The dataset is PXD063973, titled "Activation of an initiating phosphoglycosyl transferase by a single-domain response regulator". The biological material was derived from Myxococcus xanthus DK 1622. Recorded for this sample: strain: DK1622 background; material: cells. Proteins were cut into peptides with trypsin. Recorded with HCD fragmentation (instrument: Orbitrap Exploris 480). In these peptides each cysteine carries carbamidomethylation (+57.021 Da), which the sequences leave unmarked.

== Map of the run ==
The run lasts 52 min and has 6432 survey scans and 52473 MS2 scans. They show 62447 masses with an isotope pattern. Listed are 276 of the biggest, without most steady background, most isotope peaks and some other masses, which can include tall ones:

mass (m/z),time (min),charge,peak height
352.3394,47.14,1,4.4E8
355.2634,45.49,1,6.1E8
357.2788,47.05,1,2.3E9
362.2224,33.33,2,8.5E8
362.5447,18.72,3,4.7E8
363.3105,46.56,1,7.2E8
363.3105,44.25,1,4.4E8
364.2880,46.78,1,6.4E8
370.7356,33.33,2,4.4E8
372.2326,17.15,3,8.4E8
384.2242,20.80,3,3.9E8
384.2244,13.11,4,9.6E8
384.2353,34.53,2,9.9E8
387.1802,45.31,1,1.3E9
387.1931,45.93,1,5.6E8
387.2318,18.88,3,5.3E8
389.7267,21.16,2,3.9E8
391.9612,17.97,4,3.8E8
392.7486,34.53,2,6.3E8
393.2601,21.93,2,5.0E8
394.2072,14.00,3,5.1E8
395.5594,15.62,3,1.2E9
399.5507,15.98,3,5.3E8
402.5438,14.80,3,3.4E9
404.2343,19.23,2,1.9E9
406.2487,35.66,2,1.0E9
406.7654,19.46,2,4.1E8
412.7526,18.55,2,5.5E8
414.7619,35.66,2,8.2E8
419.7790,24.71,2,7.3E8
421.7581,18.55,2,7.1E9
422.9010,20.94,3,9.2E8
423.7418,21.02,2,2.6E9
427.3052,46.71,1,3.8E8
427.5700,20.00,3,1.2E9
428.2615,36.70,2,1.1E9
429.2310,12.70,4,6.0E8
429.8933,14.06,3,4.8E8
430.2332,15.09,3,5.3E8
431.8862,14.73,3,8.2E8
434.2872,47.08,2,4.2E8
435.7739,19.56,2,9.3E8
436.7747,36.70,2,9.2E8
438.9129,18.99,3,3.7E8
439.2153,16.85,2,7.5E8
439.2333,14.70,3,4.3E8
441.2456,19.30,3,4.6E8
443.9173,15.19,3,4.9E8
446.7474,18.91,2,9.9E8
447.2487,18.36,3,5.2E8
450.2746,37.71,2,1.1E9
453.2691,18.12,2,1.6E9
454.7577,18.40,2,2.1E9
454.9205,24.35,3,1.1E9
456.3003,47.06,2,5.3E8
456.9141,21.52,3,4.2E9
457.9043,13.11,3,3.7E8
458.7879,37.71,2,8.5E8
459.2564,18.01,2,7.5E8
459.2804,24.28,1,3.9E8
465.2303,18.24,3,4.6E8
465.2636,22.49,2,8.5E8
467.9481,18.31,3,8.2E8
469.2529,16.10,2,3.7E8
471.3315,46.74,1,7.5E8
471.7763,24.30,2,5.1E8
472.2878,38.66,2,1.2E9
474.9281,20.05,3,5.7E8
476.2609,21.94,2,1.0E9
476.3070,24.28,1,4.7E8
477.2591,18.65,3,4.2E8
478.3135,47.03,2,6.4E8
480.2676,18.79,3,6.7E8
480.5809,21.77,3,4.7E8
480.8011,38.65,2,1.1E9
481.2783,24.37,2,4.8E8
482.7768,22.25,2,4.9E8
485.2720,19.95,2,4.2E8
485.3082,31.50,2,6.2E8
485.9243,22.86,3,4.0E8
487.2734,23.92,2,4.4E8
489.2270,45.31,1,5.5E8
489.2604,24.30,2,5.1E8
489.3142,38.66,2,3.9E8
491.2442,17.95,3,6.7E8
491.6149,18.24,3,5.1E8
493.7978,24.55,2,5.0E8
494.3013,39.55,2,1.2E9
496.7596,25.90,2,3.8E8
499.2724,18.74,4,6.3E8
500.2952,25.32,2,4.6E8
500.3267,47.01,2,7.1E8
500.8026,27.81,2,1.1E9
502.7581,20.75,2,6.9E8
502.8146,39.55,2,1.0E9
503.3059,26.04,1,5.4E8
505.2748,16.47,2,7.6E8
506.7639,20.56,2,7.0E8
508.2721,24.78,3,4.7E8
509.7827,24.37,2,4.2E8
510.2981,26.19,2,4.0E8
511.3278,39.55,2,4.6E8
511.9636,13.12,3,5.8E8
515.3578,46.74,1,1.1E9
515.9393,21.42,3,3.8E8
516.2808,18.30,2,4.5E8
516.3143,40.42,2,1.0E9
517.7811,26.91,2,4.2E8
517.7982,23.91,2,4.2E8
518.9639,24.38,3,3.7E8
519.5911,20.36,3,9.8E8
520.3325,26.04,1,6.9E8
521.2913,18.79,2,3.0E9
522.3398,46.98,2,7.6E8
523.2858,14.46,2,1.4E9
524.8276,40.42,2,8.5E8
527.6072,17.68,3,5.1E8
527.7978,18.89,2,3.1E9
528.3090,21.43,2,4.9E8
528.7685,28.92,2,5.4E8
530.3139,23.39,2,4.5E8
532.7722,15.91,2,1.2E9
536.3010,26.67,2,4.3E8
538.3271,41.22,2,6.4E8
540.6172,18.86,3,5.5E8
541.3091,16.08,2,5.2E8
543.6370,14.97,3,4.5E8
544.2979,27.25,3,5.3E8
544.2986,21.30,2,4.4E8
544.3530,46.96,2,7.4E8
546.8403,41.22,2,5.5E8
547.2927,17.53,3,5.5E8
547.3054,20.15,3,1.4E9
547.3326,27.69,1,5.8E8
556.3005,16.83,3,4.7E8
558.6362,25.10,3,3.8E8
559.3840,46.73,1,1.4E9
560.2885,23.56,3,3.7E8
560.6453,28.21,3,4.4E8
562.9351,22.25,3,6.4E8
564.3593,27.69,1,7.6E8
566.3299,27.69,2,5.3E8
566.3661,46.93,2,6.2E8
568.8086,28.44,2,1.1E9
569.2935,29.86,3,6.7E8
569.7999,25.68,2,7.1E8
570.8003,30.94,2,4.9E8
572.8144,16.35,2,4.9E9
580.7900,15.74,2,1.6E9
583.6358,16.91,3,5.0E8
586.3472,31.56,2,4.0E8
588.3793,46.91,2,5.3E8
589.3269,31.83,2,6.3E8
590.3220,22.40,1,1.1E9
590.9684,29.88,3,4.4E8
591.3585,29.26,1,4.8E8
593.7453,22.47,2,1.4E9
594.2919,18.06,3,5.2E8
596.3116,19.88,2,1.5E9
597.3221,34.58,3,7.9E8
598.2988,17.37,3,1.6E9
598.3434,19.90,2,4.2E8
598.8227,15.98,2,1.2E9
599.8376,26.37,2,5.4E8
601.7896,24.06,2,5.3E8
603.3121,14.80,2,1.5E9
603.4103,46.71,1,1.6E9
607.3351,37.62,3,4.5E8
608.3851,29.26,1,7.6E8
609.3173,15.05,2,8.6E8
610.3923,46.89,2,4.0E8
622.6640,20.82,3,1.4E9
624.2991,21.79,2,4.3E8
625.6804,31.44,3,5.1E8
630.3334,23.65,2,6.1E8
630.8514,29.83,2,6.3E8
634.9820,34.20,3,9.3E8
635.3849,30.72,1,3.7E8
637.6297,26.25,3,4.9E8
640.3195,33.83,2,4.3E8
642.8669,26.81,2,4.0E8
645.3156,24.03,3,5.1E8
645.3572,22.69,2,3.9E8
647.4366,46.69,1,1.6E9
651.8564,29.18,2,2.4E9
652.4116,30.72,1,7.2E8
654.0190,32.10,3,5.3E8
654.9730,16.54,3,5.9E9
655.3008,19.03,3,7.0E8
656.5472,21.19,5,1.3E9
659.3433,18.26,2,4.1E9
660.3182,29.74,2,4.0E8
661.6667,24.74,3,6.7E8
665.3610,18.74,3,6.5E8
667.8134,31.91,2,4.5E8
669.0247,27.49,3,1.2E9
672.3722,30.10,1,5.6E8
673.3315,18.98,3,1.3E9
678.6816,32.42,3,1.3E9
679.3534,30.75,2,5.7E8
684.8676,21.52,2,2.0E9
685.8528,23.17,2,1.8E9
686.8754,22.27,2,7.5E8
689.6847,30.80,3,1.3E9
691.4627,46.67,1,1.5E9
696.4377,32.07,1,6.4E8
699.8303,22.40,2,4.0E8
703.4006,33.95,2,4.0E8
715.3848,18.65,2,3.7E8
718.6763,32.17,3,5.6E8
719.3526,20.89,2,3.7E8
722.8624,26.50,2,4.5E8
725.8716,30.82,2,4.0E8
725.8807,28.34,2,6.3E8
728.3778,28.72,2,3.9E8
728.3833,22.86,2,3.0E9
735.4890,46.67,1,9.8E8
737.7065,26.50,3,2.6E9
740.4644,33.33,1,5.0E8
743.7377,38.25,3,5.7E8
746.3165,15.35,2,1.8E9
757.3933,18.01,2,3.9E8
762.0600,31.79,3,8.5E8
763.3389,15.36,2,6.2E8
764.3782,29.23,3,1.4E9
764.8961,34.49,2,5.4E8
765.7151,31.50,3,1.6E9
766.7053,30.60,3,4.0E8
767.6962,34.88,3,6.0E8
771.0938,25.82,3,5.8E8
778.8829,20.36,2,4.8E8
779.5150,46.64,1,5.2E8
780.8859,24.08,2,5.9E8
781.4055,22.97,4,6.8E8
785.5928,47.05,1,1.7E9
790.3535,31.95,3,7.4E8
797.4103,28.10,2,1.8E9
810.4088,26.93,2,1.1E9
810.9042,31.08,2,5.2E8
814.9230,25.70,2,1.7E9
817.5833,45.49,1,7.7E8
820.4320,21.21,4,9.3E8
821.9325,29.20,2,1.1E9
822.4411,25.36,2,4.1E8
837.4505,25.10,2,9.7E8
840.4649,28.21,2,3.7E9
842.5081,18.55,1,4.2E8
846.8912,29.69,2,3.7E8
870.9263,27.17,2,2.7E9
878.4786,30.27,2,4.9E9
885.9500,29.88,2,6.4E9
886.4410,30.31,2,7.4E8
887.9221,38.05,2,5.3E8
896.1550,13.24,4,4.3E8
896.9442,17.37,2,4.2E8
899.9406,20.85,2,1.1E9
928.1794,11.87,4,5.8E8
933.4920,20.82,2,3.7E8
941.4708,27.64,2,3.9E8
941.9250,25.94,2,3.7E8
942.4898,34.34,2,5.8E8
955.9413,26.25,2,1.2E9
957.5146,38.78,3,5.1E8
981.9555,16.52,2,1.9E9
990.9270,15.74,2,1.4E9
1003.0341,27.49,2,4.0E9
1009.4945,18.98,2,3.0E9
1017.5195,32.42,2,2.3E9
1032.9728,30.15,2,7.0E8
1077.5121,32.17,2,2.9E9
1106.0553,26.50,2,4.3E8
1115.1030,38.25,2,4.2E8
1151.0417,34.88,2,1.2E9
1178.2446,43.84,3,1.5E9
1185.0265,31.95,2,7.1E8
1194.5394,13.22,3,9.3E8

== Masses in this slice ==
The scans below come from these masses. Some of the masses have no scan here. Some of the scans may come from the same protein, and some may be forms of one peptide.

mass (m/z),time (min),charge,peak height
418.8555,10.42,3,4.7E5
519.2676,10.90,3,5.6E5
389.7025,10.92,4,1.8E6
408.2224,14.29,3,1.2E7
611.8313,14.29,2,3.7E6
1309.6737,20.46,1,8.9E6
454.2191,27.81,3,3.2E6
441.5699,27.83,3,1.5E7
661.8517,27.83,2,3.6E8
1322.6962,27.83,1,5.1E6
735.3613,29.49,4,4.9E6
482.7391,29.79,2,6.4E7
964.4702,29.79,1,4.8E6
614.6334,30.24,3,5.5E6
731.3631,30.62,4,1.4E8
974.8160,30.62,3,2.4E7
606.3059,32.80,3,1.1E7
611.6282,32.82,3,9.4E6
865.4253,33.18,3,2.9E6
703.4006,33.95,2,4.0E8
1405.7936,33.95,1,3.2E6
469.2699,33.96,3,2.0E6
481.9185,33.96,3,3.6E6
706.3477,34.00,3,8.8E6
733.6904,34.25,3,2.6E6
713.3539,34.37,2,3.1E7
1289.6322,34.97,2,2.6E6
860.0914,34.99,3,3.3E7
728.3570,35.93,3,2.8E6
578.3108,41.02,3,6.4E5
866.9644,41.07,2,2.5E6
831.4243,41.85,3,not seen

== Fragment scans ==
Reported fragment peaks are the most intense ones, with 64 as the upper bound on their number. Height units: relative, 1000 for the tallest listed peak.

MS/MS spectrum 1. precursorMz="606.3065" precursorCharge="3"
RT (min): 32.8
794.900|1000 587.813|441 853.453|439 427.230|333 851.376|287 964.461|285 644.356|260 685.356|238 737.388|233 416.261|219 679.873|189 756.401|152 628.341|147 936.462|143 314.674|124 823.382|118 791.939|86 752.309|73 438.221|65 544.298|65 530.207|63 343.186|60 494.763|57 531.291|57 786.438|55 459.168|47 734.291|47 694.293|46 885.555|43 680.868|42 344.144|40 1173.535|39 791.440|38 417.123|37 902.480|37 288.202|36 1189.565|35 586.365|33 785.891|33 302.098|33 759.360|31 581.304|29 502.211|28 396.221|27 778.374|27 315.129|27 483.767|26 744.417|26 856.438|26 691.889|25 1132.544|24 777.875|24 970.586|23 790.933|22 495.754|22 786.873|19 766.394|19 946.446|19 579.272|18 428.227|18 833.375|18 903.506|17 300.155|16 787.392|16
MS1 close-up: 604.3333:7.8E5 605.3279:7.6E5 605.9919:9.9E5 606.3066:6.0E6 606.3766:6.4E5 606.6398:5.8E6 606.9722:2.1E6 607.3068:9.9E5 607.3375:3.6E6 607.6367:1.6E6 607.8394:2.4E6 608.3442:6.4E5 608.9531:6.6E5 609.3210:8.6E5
Ion assignments: nothing assigned
Best candidate: unassigned

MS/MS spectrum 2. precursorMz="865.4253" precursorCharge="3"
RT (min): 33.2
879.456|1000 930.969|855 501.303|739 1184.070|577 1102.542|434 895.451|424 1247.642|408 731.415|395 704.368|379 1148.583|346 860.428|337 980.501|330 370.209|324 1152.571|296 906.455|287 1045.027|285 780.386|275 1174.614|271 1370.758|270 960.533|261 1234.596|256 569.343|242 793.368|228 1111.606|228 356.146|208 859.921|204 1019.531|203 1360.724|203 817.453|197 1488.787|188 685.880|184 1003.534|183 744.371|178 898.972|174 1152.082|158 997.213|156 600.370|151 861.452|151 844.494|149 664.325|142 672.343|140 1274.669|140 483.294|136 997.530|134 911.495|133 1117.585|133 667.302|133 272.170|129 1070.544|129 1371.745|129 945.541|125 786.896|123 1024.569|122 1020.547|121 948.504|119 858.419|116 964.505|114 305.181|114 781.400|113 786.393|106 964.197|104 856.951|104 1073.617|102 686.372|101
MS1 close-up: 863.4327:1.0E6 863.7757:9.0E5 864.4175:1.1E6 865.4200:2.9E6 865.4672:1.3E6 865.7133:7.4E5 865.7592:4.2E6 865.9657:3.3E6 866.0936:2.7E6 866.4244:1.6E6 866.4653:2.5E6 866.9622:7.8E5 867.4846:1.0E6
Ion assignments:
mz,ion
744.37,y6
672.34,y12^2+
786.39,y14^2+ +LD
859.92,y15^2+ +F
895.45,y16^2+ +A
930.97,y17^2+ +A
980.50,y18^2+ +V
1045.03,y19^2+ +E
1102.54,y20^2+ +D
1184.07,y21^2+ +Y
898.97,y17-CH4SO^2+
948.50,y18-CH4SO^2+
1070.54,y20-CH4SO^2+
786.90,y14^2+ 13C
860.43,y15^2+ 13C
Best candidate: LNYDEVAAFLDRGEVSAPM(+15.99)EPVR
Assignment confidence: fairly high
Probable second peptide in the scan: DLATHELVPEEWGGDTIMVPVSAK, charge 3, m/z 865.44; its peaks: y3 305.18, y5 501.30, y6 600.37, b6 667.30, y7 731.42, b7 780.39, y8 844.49, b8 879.46, y9 945.54, y12 1174.61, b11 1234.60

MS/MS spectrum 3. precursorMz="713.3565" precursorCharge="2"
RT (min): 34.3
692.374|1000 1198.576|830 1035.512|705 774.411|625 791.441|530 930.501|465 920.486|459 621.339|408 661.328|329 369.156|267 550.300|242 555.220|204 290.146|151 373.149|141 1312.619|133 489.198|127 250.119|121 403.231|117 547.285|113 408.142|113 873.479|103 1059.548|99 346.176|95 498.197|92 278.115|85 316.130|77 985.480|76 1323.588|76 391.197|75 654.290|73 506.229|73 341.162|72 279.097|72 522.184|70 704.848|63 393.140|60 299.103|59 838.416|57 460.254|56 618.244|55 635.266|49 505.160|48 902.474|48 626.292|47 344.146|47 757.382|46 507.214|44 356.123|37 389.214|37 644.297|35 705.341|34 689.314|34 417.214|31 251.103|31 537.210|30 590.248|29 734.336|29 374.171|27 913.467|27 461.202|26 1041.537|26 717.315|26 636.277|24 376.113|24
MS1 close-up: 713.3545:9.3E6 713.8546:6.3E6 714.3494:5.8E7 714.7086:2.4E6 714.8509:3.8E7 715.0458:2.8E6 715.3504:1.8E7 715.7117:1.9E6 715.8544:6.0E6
Ion assignments:
mz,ion
290.15,y2 +DR
403.23,y3 +L
550.30,y4 +F
621.34,y5 +A
692.37,y6 +A
791.44,y7 +V
920.49,y8 +E
1035.51,y9 +D
1198.58,y10 +Y
1312.62,y11 +N
391.20,b3 +LNY
506.23,b4 +D
635.27,b5 +E
734.34,b6 +V
774.41,y7-NH3
902.47,y8-H2O
374.17,b3-NH3
489.20,b4-NH3
618.24,b5-NH3
717.32,b6-NH3
704.85,prec-NH3^2+
250.12,int(NY-CO)
251.10,int(YD-CO)
278.12,int(NY)
279.10,int(YD)
344.15,int(DEV)
393.14,int(NYD)
408.14,int(YDE)
522.18,int(NYDE)
Best candidate: LNYDEVAAFLDR
Assignment confidence: high

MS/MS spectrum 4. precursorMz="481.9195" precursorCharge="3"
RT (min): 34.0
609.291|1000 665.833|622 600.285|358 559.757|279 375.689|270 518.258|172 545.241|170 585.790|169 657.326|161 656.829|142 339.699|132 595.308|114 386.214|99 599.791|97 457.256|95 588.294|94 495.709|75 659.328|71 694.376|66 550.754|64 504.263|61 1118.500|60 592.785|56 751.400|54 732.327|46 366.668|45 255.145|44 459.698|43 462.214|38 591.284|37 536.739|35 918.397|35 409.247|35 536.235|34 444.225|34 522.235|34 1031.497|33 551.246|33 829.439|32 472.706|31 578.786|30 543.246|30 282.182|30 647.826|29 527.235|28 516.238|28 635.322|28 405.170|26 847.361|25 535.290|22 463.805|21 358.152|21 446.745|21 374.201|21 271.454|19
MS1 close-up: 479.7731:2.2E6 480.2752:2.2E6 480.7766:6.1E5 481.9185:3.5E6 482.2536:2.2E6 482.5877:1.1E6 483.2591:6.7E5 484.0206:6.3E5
Ion assignments:
mz,ion
409.25,y3 +YVK
595.31,y5 +GE
694.38,y6 +V
847.36,y7 +D(+37.96)
918.40,y8 +A
459.70,y8^2+
1031.50,y9 +I
516.24,y9^2+
1118.50,y10 +S
559.76,y10^2+
609.29,y11^2+ +V
665.83,y12^2+ +L
444.23,y12^3+
550.75,y10-H2O^2+
551.25,y10-NH3^2+
600.29,y11-H2O^2+
656.83,y12-H2O^2+
657.33,y12-NH3^2+
Best candidate: LLVSIADVGEYVK + a potassium ion in place of a proton (+37.956 Da) (site open)
Assignment confidence: fairly high

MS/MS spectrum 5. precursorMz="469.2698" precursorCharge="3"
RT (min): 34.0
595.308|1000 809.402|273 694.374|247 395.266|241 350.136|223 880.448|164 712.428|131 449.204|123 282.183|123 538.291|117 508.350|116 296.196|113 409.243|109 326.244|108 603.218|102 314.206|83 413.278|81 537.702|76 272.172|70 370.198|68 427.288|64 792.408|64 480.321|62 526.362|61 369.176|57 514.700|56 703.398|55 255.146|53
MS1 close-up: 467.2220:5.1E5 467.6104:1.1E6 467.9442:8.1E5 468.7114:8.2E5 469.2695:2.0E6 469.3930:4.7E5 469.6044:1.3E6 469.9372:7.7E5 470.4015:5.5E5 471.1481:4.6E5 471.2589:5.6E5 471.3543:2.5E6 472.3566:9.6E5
Compared with scan 4, the neutral mass is about 37.95 Da lighter. Shared peaks include that scan's y3, y5 and y6. Moved by the same mass: that scan's y7 to 809.40, y8 to 880.45.
Ion assignments:
mz,ion
409.24,y3 +YVK
538.29,y4 +E
595.31,y5 +G
694.37,y6 +V
809.40,y7 +D
880.45,y8 +A
326.24,b3 +LLV
413.28,b4 +S
526.36,b5 +I
712.43,b7 +AD
395.27,b4-H2O
508.35,b5-H2O
703.40,prec^2+
350.14,int(GEY)
449.20,int(VGEY)
Best candidate: LLVSIADVGEYVK
Assignment confidence: high

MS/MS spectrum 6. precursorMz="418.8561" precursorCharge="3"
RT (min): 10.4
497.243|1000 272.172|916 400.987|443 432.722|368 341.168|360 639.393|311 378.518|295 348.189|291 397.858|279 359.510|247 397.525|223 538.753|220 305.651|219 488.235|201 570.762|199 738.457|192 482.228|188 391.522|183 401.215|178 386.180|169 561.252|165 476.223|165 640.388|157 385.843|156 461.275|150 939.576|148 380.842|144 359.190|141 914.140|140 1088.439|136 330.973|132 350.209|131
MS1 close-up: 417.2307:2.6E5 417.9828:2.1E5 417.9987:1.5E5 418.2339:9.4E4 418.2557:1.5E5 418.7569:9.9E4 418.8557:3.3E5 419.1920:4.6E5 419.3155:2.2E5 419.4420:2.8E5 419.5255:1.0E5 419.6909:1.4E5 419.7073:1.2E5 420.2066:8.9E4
Ion assignments:
mz,ion
359.19,y6^2+
432.72,y7^2+ +F
497.24,y8^2+ +E
570.76,y9^2+ +M(+15.99)
380.84,y9^3+
488.24,y8-H2O^2+
397.53,prec-CH4SO^3+
397.86,prec-CH4SO^3+ 13C
Best candidate: GGM(+15.99)EFARDEAR
Assignment confidence: fairly high

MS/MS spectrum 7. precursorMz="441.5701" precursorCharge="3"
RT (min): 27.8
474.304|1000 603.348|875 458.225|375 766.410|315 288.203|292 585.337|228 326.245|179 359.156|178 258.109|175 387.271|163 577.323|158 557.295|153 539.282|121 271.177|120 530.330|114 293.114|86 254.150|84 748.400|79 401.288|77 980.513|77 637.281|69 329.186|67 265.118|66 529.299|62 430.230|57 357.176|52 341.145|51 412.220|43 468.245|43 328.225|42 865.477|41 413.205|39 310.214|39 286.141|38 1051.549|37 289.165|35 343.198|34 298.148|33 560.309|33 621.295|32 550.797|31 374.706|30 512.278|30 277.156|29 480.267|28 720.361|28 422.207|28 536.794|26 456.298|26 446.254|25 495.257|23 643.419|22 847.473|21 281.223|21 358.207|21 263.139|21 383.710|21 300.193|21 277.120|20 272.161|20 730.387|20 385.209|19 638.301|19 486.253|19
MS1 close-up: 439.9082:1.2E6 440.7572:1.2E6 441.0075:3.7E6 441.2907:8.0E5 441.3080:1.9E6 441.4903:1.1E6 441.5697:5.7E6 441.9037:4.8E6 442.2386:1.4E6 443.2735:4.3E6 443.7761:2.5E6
Ion assignments:
mz,ion
288.20,y2 +IR
387.27,y3 +V
474.30,y4 +S
603.35,y5 +E
766.41,y6 +Y
383.71,y6^2+
865.48,y7 +V
980.51,y8 +D
1051.55,y9 +A
272.16,b3 +VTA
343.20,b4 +A
458.23,b5 +D
557.30,b6 +V
720.36,b7 +Y
271.18,y2-NH3
456.30,y4-H2O
585.34,y5-H2O
748.40,y6-H2O
374.71,y6-H2O^2+
847.47,y7-H2O
254.15,b3-H2O
539.28,b6-H2O
430.23,a5
529.30,a6
258.11,int(AAD)
263.14,int(VY)
265.12,int(YE-CO)
286.14,int(ADV)
293.11,int(YE)
300.19,int(SVI)
357.18,int(AADV)
359.16,int(TAAD)
Best candidate: VTAADVYESVIR
Assignment confidence: high

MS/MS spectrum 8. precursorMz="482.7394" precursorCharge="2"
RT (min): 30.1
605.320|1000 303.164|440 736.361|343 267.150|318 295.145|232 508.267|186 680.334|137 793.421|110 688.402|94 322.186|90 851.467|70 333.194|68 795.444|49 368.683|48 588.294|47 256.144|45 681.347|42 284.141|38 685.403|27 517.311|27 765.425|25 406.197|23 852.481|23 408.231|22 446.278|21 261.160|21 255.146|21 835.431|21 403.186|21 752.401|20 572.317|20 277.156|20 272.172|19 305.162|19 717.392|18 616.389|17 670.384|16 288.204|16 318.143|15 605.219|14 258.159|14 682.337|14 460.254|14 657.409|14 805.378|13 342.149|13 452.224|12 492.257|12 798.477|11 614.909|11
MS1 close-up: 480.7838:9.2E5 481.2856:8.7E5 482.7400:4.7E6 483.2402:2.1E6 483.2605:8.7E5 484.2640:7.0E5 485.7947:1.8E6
Ion assignments:
mz,ion
322.19,y2 +FR
508.27,y3 +W
605.32,y4 +P
303.16,y4^2+
736.36,y5 +M
368.68,y5^2+
835.43,y6 +V
305.16,y2-NH3
588.29,y4-NH3
342.15,b3-H2O
256.14,int(PW-CO)
284.14,int(PW)
Best candidate: EVMPWFR
Assignment confidence: high
Probable second peptide in the scan: LYELIWK, charge 2, m/z 482.78; its peaks: b2 277.16, y2 333.19, b3 406.20, y3 446.28, y5 688.40, y6 851.47

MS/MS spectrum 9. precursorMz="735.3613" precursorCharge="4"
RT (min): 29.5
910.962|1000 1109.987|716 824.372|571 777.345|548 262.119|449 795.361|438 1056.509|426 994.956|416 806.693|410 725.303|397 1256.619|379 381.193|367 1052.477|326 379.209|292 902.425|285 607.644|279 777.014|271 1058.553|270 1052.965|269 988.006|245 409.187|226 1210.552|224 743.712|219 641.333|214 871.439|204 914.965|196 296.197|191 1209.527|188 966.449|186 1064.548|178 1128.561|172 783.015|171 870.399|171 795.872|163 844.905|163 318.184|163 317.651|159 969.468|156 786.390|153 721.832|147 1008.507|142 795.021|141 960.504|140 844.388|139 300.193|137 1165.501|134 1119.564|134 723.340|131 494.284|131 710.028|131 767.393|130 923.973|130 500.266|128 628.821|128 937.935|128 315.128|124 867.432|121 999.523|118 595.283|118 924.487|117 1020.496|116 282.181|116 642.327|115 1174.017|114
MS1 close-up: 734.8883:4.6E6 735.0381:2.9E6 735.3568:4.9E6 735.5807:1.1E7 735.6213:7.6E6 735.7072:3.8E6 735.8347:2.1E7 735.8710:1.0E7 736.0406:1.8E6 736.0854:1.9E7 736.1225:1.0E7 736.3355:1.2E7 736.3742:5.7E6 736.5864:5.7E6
Ion assignments:
mz,ion
1128.56,y10
1256.62,y11 +K
628.82,y11^2+
786.39,y14^2+ +VSE
871.44,y16^2+ +GL
914.97,y17^2+ +S
1064.55,y20^2+ +GEL
710.03,y20^3+
743.71,y21^3+ +T
767.39,y22^3+ +A
Best candidate: FTFDQATGELSGLVSEKPTSAHAM(+15.99)IER
Assignment confidence: fairly high
Probable second peptide in the scan: GFGFIAQDDGGADVFCHHTAIQTDGFR, charge 4, m/z 735.58; its peaks: b3 262.12, y3 379.21, b4 409.19, y5 595.28, y6 723.34, y9 1008.51

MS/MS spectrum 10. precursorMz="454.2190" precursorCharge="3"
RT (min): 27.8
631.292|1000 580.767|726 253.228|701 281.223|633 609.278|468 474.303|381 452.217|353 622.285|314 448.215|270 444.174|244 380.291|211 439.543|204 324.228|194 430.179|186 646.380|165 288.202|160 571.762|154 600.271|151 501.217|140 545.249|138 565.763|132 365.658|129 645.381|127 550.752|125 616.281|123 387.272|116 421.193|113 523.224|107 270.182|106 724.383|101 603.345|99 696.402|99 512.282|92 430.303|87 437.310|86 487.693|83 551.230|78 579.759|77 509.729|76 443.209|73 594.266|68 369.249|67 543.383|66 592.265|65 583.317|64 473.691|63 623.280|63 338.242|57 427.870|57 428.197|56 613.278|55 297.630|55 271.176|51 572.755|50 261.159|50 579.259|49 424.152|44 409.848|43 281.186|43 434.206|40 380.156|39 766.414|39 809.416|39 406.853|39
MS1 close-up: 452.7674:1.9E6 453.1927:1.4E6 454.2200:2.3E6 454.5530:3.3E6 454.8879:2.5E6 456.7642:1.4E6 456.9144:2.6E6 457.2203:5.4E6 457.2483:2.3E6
Against scan 7, this peptide measures about 37.95 Da heavier. Shared peaks include scan 7's y2, y3, y4, y5 and y6.
Ion assignments:
mz,ion
288.20,y2 +IR
387.27,y3 +V
474.30,y4 +S
603.35,y5 +E
766.41,y6 +Y
509.73,y8^2+ +D(+37.95)V
545.25,y9^2+ +A
580.77,y10^2+ +A
631.29,y11^2+ +T
421.19,y11^3+
271.18,y2-NH3
501.22,y8-NH3^2+
571.76,y10-H2O^2+
622.29,y11-H2O^2+
448.22,prec-H2O^3+
Best candidate: VTAADVYESVIR with a calcium ion in place of two protons (+37.947 Da) (unlocalised)
Assignment confidence: fairly high

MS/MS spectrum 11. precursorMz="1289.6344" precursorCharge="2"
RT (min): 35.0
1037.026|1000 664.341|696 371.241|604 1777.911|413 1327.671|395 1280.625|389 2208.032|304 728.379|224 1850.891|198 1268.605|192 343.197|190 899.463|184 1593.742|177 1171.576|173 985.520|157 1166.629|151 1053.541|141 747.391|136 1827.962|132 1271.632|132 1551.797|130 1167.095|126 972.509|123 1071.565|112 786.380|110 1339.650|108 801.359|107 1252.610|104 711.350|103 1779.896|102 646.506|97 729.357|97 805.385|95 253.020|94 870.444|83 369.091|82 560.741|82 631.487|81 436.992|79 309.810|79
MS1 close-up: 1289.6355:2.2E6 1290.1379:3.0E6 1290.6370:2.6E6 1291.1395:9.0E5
Against scan 2, the neutral mass is about 16.00 Da lighter. Moved by the same mass, divided by the ion's charge: scan 2's y6 to 728.38, y12^2+ to 664.34, y18^2+ to 972.51, y19^2+ to 1037.03.
Ion assignments:
mz,ion
371.24,y3 +PVR
728.38,y6 +PME
985.52,y9 +VSA
1171.58,y11 +GE
1327.67,y12 +R
664.34,y12^2+
972.51,y18^2+
1037.03,y19^2+ +E
805.39,b7
1593.74,b14
1850.89,b17 +VSA
2208.03,b20 +PME
711.35,y6-NH3
1280.63,prec-H2O^2+
Best candidate: LNYDEVAAFLDRGEVSAPMEPVR
Assignment confidence: fairly high

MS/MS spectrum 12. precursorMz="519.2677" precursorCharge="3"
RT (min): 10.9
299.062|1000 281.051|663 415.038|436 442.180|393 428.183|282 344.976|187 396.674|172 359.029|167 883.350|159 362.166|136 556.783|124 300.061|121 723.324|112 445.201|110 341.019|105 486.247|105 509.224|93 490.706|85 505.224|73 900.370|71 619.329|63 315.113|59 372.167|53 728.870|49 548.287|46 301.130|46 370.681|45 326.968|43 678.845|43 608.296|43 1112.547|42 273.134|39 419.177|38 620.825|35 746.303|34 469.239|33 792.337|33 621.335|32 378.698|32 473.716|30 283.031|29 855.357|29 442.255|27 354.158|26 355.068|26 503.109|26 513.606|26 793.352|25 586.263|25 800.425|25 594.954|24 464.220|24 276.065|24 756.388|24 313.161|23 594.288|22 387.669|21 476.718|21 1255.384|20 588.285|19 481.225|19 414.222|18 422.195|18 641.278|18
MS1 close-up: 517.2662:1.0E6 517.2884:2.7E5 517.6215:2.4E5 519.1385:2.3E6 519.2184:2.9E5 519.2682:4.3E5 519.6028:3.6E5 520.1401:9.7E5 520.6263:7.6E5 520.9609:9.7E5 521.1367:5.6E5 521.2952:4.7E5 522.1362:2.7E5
Ion assignments:
mz,ion
548.29,y4
619.33,y5 +A
756.39,y6 +H
378.70,y6^2+
414.22,y7^2+ +A
1112.55,y10 +PTS
556.78,y10^2+
620.83,y11^2+ +K
728.87,y13^2+ +SE
486.25,y13^3+
800.43,b8
469.24,b9^2+ +H
313.16,b6-NH3^2+
513.61,prec-NH3^3+
Best candidate: VSEKPTSAHAMIER
Assignment confidence: fairly high

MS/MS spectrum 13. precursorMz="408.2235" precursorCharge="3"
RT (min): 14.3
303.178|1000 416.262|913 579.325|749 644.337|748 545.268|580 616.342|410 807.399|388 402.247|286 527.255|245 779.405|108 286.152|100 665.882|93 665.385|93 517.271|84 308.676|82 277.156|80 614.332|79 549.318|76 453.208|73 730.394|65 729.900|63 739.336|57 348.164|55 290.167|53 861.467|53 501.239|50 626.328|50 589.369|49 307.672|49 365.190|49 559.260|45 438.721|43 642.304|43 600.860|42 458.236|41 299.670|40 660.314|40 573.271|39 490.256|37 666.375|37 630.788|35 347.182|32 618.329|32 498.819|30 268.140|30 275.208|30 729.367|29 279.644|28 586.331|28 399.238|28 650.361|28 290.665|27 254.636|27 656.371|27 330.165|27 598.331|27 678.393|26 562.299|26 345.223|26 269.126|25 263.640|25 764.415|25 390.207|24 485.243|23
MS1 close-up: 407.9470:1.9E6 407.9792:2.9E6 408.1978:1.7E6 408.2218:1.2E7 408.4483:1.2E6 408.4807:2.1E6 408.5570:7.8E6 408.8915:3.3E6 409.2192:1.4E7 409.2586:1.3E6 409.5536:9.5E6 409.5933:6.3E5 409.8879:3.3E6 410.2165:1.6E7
Ion assignments:
mz,ion
303.18,y3 +AGR
416.26,y4 +L
579.33,y5 +Y
290.17,y5^2+
678.39,y6 +V
286.15,b2 +ER
458.24,b4 +AT
545.27,b5 +S
644.34,b6 +V
807.40,b7 +Y
399.24,y4-NH3
562.30,y5-NH3
268.14,b2-H2O
269.13,b2-NH3
527.26,b5-H2O
626.33,b6-H2O
517.27,a5
616.34,a6
779.41,a7
277.16,int(YL)
Best candidate: ERATSVYLAGR
Assignment confidence: high
Probable second peptide in the scan: QVHPNTFGVAR, charge 3, m/z 409.22; its peaks: y3 345.22, y4 402.25, y5 549.32, y6 650.36

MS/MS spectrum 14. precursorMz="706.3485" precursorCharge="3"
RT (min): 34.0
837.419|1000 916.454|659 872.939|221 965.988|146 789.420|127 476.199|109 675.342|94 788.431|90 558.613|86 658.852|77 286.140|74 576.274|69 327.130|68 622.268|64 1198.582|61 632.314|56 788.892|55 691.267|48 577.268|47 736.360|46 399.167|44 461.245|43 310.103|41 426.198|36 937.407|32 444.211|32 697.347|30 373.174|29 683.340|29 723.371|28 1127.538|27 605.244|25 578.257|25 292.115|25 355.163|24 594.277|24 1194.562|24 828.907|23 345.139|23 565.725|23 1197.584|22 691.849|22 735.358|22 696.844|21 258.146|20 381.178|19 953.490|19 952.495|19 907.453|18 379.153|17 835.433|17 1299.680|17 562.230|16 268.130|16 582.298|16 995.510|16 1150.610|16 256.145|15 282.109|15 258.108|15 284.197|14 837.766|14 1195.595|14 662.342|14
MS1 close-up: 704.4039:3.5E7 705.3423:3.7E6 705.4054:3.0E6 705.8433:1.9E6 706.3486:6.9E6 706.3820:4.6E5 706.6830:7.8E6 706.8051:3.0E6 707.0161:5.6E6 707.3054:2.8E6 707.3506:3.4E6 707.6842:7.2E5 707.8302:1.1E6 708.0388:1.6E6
Ion assignments:
mz,ion
736.36,y5
835.43,y6 +V
658.85,y10^2+
723.37,y11^2+ +E
788.89,y12^2+ +M
837.42,y13^2+ +P
872.94,y14^2+ +A
916.45,y15^2+ +S
965.99,y16^2+ +V
286.14,b3 +GEV
373.17,b4 +S
444.21,b5 +A
1299.68,y10-NH3
828.91,y13-NH3^2+
907.45,y15-H2O^2+
268.13,b3-H2O
355.16,b4-H2O
426.20,b5-H2O
258.15,a3
Best candidate: GEVSAPMEPVREVMPWFR
Assignment confidence: high

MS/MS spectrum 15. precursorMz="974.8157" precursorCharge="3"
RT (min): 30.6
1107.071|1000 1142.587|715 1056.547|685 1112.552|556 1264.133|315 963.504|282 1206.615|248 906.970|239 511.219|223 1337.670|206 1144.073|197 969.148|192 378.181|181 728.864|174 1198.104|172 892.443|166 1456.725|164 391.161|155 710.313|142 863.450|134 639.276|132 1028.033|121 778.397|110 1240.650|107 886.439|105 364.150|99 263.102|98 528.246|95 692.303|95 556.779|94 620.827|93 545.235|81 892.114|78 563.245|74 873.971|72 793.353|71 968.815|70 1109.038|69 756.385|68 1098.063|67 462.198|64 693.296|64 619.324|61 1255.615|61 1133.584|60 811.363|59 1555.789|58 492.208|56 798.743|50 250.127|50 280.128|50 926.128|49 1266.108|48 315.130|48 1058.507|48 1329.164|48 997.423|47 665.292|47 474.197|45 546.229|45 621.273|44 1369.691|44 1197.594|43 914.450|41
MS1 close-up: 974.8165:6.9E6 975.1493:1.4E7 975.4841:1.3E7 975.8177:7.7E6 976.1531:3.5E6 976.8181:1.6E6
Against scan 9, this peptide measures about 15.99 Da lighter. Shifted by that mass, divided by the ion's charge: that scan's y10 to 1112.55, y11 to 1240.65, y11^2+ to 620.83, y14^2+ to 778.40, y16^2+ to 863.45.
Ion assignments:
mz,ion
619.32,y5
756.39,y6 +H
914.45,y8 +SA
1112.55,y10 +PT
556.78,y10^2+
1240.65,y11 +K
620.83,y11^2+
1369.69,y12 +E
1456.73,y13 +S
728.86,y13^2+
1555.79,y14 +V
778.40,y14^2+
863.45,y16^2+ +GL
906.97,y17^2+ +S
963.50,y18^2+ +L
1028.03,y19^2+ +E
1056.55,y20^2+ +G
1107.07,y21^2+ +T
1142.59,y22^2+ +A
1206.62,y23^2+ +Q
1264.13,y24^2+ +D
1337.67,y25^2+ +F
892.11,y25^3+
511.22,b4
639.28,b5 +Q
710.31,b6 +A
811.36,b7 +T
997.42,b9 +GE
1098.06,y21-H2O^2+
1133.58,y22-H2O^2+
1198.10,y23-NH3^2+
1255.62,y24-NH3^2+
1329.16,y25-NH3^2+
378.18,b3-H2O
621.27,b5-H2O
692.30,b6-H2O
693.30,b6-NH3
793.35,b7-H2O
968.82,prec-H2O^3+
969.15,prec-NH3^3+
263.10,int(FD)
315.13,int(DQA)
364.15,int(TFD)
391.16,int(FDQ)
462.20,int(FDQA)
492.21,int(TFDQ)
892.44,y25^3+ 13C
Best candidate: FTFDQATGELSGLVSEKPTSAHAMIER
Assignment confidence: high

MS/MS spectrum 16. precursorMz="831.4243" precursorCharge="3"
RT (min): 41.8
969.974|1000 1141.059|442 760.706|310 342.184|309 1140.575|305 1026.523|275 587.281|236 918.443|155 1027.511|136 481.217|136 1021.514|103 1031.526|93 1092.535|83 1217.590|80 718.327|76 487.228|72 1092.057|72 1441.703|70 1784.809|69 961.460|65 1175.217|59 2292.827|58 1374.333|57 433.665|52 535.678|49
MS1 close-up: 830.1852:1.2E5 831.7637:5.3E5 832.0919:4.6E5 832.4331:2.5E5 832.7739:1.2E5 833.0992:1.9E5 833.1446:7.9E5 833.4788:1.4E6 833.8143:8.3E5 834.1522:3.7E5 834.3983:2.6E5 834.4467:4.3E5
Ion assignments:
mz,ion
587.28,y5
718.33,y6 +M
918.44,y8 +SL
1031.53,y9 +L
1217.59,y10 +W
1441.70,y12 +SH
969.97,y17^2+
1026.52,y18^2+ +L
1092.06,y19^2+ +M
1140.58,y20^2+ +P
961.46,y17-NH3^2+
Best candidate: VLPMLPEALSSHWLSLMPGEER
Assignment confidence: fairly high

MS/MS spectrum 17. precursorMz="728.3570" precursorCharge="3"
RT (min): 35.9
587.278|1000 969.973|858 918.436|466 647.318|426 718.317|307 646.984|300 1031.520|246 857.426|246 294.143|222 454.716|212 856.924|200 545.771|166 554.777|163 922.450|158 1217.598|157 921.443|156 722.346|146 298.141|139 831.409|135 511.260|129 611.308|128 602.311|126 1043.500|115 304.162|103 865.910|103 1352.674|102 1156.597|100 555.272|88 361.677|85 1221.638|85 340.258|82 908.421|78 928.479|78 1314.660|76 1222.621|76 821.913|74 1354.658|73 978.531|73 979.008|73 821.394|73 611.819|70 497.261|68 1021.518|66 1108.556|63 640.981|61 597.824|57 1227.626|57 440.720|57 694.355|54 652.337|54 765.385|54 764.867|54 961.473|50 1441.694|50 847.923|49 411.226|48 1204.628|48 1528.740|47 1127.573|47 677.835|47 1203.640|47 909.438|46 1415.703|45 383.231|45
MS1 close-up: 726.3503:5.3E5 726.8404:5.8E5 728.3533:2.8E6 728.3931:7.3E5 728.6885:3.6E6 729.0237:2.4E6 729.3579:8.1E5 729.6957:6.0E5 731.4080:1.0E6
Against scan 16, the neutral mass is about 309.20 Da lighter. Shared peaks include scan 16's y5, y6, y8, y9, y10, y12 and y17^2+.
Ion assignments:
mz,ion
304.16,y2 +ER
587.28,y5 +PGE
294.14,y5^2+
718.32,y6 +M
831.41,y7 +L
918.44,y8 +S
1031.52,y9 +L
1217.60,y10 +W
1354.66,y11 +H
677.84,y11^2+
1441.69,y12 +S
1528.74,y13 +S
764.87,y13^2+
856.92,y15^2+ +AL
921.44,y16^2+ +E
969.97,y17^2+ +P
646.98,y17^3+
1352.67,b12
847.92,y15-H2O^2+
961.47,y17-NH3^2+
722.35,prec-H2O^3+
298.14,int(PEA)
411.23,int(LPEA)
647.32,y17^3+ 13C
857.43,y15^2+ 13C
Best candidate: MLPEALSSHWLSLMPGEER
Assignment confidence: high

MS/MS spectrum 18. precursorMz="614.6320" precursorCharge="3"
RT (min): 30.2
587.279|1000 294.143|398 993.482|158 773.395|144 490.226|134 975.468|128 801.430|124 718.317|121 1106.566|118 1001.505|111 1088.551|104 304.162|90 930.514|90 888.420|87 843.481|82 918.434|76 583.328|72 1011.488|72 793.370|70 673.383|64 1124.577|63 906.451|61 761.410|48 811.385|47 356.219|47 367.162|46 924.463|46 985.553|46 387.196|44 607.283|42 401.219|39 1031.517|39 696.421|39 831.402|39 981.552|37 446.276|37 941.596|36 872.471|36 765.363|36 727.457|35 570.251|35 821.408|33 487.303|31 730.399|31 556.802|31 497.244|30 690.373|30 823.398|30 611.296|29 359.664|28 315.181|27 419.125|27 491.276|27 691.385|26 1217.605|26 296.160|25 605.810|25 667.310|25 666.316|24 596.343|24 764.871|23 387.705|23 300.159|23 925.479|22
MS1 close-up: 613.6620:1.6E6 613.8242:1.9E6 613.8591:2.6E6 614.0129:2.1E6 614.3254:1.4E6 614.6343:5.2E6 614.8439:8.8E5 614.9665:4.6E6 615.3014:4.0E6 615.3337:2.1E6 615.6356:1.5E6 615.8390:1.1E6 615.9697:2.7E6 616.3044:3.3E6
Relative to scan 17, the neutral mass is about 341.17 Da lighter. The peaks in common include that scan's y5, y5^2+, y6, y7, y8, y9, y10 and y13^2+. Shifted by that mass: scan 17's b12 to 1011.49 (b9 here).
Ion assignments:
mz,ion
304.16,y2 +ER
490.23,y4 +GE
587.28,y5 +P
294.14,y5^2+
718.32,y6 +M
359.66,y6^2+
831.40,y7 +L
918.43,y8 +S
1031.52,y9 +L
1217.61,y10 +W
764.87,y13^2+ +SSH
821.41,y14^2+ +L
811.39,b7
924.46,b8 +L
1011.49,b9 +S
1124.58,b10 +L
570.25,y5-NH3
296.16,b3-H2O
607.28,b6-H2O
793.37,b7-H2O
906.45,b8-H2O
993.48,b9-H2O
497.24,b9-H2O^2+
1106.57,b10-H2O
Best candidate: EALSSHWLSLMPGEER
Assignment confidence: high

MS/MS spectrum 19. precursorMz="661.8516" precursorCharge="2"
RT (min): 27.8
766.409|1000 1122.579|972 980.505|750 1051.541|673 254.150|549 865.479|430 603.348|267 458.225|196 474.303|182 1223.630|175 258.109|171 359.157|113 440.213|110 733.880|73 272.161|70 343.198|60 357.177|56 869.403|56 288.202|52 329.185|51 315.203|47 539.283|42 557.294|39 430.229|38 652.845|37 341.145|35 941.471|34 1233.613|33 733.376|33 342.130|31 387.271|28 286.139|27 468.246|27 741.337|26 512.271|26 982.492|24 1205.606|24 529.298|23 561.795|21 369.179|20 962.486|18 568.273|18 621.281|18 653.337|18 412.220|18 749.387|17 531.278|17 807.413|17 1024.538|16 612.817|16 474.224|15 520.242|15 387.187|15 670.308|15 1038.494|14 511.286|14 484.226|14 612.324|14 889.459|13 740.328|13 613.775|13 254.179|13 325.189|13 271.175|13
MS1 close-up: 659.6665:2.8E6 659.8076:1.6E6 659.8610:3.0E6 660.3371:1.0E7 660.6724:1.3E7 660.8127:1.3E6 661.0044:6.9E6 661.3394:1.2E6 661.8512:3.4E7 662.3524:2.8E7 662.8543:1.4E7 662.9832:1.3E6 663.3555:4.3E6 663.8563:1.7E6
The same neutral mass as scan 7, at another charge and at about the same time. Shared peaks include scan 7's y2, y3, y4, y5, y6, y7, y8 and y9.
Ion assignments:
mz,ion
288.20,y2 +IR
387.27,y3 +V
474.30,y4 +S
603.35,y5 +E
766.41,y6 +Y
865.48,y7 +V
980.51,y8 +D
1051.54,y9 +A
1122.58,y10 +A
561.80,y10^2+
1223.63,y11 +T
612.32,y11^2+
272.16,b3 +VTA
343.20,b4 +A
458.23,b5 +D
557.29,b6 +V
271.18,y2-NH3
749.39,y6-NH3
962.49,y8-H2O
1205.61,y11-H2O
254.15,b3-H2O
325.19,b4-H2O
440.21,b5-H2O
539.28,b6-H2O
315.20,a4
430.23,a5
529.30,a6
652.85,prec-H2O^2+
653.34,prec-NH3^2+
258.11,int(AAD)
286.14,int(ADV)
357.18,int(AADV)
359.16,int(TAAD)
Best candidate: VTAADVYESVIR
Assignment confidence: high

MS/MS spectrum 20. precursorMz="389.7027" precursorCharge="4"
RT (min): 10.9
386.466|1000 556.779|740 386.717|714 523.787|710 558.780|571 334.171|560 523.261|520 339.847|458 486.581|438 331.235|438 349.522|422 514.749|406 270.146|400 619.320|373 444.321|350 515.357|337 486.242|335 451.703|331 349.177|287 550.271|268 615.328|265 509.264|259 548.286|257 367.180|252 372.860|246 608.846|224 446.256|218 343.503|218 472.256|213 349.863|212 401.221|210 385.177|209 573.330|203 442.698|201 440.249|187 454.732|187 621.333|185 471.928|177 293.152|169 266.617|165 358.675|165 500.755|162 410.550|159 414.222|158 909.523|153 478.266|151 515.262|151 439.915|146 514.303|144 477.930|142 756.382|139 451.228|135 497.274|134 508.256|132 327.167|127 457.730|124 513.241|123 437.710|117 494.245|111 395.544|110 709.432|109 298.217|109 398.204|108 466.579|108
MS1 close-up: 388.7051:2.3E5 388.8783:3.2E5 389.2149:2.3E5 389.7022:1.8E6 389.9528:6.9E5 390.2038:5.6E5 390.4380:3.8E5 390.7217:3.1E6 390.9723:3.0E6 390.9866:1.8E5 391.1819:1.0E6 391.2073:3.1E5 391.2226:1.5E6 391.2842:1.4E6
Same neutral mass as scan 12, at another charge and at about the same time. The peaks in common include that scan's y4, y5, y6, y10^2+ and y13^3+.
Ion assignments:
mz,ion
548.29,y4
619.32,y5 +A
756.38,y6 +H
457.73,y8^2+ +SA
508.26,y9^2+ +T
556.78,y10^2+ +P
414.22,y11^3+ +K
486.24,y13^3+ +SE
486.58,y13^3+ 13C
Best candidate: VSEKPTSAHAMIER
Assignment confidence: fairly high

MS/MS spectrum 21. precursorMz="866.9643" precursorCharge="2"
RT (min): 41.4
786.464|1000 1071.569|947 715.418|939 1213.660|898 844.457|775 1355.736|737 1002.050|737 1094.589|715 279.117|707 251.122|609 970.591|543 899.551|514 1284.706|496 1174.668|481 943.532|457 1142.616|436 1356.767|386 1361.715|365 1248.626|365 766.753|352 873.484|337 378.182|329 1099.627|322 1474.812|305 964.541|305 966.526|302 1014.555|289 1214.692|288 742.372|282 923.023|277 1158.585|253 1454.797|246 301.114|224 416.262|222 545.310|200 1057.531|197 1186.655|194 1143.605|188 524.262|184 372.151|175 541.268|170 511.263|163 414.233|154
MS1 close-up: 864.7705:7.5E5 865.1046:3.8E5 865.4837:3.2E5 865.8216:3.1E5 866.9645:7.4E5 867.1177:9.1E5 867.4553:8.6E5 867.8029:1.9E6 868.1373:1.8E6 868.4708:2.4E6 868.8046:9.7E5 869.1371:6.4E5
Ion assignments:
mz,ion
715.42,y6
786.46,y7 +A
899.55,y8 +I
970.59,y9 +A
1099.63,y10 +E
1213.66,y11 +N
1284.71,y12 +A
1355.74,y13 +A
1454.80,y14 +V
279.12,b2 +FM
378.18,b3 +V
1057.53,b11-H2O
251.12,a2
Best candidate: FMVAANEAIAGWLLAR
Assignment confidence: high
Probable second peptide in the scan: AGGADVATVVTDVATQAGAVEAVEAAVR, charge 3, m/z 866.78; its peaks: b5 372.15, y4 416.26, b9 742.37, y8 844.46, y10 1014.56, y12 1142.62

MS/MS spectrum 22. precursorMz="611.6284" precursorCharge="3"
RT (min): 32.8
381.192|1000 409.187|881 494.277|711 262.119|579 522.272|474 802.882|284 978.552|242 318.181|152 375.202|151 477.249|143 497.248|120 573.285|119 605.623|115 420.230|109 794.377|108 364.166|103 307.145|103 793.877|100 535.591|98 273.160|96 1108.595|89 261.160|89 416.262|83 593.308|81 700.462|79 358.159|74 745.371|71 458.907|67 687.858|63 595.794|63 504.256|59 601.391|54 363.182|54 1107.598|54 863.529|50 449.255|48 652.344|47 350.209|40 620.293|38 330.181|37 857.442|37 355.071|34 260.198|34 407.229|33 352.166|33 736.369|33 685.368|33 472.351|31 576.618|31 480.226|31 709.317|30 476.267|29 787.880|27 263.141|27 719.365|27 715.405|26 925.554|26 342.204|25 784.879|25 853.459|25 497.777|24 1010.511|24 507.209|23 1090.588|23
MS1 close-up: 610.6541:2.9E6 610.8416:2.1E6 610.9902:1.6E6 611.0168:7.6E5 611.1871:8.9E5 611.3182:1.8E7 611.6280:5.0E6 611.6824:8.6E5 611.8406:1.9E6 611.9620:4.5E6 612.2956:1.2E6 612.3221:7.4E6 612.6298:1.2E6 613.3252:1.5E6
Ion assignments: nothing assigned
Best candidate: unknown

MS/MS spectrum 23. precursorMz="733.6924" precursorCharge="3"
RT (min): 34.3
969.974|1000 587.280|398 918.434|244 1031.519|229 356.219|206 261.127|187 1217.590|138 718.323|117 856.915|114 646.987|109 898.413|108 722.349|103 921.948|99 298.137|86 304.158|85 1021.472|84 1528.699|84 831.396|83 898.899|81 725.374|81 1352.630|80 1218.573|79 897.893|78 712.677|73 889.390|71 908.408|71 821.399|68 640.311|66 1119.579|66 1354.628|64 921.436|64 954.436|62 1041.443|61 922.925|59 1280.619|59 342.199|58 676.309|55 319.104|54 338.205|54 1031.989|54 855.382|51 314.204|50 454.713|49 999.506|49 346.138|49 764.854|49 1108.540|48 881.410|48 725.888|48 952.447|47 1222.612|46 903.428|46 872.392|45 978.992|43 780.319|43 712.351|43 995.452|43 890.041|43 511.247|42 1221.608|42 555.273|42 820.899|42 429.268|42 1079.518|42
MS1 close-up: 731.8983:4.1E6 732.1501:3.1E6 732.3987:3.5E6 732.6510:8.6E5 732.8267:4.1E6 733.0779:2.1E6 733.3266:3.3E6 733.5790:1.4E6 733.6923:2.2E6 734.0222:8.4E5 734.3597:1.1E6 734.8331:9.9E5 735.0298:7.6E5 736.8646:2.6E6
Relative to scan 17, this peptide measures about 16.01 Da heavier. Shared peaks include scan 17's y8, y9, y10, y11, y13^2+, y15^2+, y16^2+ and y17^2+.
Ion assignments:
mz,ion
304.16,y2 +ER
587.28,y5 +PGE
718.32,y6 +M
831.40,y7 +L
918.43,y8 +S
1031.52,y9 +L
1217.59,y10 +W
1354.63,y11 +H
1528.70,y13 +SS
764.85,y13^2+
821.40,y14^2+ +L
856.92,y15^2+ +A
921.44,y16^2+ +E
969.97,y17^2+ +P
261.13,b2 +M(+15.99)L
712.35,y12-H2O^2+
298.14,int(PEA)
314.20,int(LSL)
Best candidate: M(+15.99)LPEALSSHWLSLMPGEER
Assignment confidence: high

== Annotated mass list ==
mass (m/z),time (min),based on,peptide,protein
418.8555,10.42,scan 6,GGM(+15.99)EFARDEAR,exoribonuclease II (Q1DGB6)
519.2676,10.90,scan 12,VSEKPTSAHAMIER,exoribonuclease II (Q1DGB6)
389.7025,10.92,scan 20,VSEKPTSAHAMIER,exoribonuclease II (Q1DGB6)
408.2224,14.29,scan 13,ERATSVYLAGR,exoribonuclease II (Q1DGB6)
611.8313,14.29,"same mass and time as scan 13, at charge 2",ERATSVYLAGR,exoribonuclease II (Q1DGB6)
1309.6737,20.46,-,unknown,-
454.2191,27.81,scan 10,"VTAADVYESVIR plus a calcium ion in place of two protons (+37.947 Da), site not determined",exoribonuclease II (Q1DGB6)
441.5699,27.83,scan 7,VTAADVYESVIR,exoribonuclease II (Q1DGB6)
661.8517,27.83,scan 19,VTAADVYESVIR,exoribonuclease II (Q1DGB6)
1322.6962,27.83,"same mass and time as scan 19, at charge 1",VTAADVYESVIR,exoribonuclease II (Q1DGB6)
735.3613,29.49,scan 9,FTFDQATGELSGLVSEKPTSAHAM(+15.99)IER,exoribonuclease II (Q1DGB6)
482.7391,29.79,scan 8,EVMPWFR,exoribonuclease II (Q1DGB6)
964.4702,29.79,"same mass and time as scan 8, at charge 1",EVMPWFR,exoribonuclease II (Q1DGB6)
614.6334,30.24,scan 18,EALSSHWLSLMPGEER,exoribonuclease II (Q1DGB6)
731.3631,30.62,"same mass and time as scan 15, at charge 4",FTFDQATGELSGLVSEKPTSAHAMIER,exoribonuclease II (Q1DGB6)
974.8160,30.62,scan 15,FTFDQATGELSGLVSEKPTSAHAMIER,exoribonuclease II (Q1DGB6)
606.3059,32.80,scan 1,unknown,-
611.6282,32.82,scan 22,unknown,-
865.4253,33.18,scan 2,LNYDEVAAFLDRGEVSAPM(+15.99)EPVR,exoribonuclease II (Q1DGB6)
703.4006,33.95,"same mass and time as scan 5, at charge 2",LLVSIADVGEYVK,exoribonuclease II (Q1DGB6)
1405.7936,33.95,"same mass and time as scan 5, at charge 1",LLVSIADVGEYVK,exoribonuclease II (Q1DGB6)
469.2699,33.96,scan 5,LLVSIADVGEYVK,exoribonuclease II (Q1DGB6)
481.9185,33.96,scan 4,"LLVSIADVGEYVK, carrying a potassium ion in place of a proton (+37.956 Da) at an undetermined site",exoribonuclease II (Q1DGB6)
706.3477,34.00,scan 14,GEVSAPMEPVREVMPWFR,exoribonuclease II (Q1DGB6)
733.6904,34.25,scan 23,M(+15.99)LPEALSSHWLSLMPGEER,exoribonuclease II (Q1DGB6)
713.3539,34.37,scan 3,LNYDEVAAFLDR,exoribonuclease II (Q1DGB6)
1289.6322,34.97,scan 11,LNYDEVAAFLDRGEVSAPMEPVR,exoribonuclease II (Q1DGB6)
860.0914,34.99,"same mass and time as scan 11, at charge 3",LNYDEVAAFLDRGEVSAPMEPVR,exoribonuclease II (Q1DGB6)
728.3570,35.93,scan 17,MLPEALSSHWLSLMPGEER,exoribonuclease II (Q1DGB6)
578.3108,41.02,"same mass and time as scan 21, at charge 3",FMVAANEAIAGWLLAR,exoribonuclease II (Q1DGB6)
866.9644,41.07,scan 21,FMVAANEAIAGWLLAR,exoribonuclease II (Q1DGB6)
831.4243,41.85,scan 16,VLPMLPEALSSHWLSLMPGEER,exoribonuclease II (Q1DGB6)

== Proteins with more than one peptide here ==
- Scans 2, 3, 4, 5, 6, 7, 8, 9, 10, 11, 12, 13, 14, 15, 16, 17, 18, 19, 20, 21 and 23: 14 peptides of exoribonuclease II (MXAN_0024, Q1DGB6). These scans cover residues 212-224, 235-267, 282-293, 298-327 and 341-394 of its 631 residues.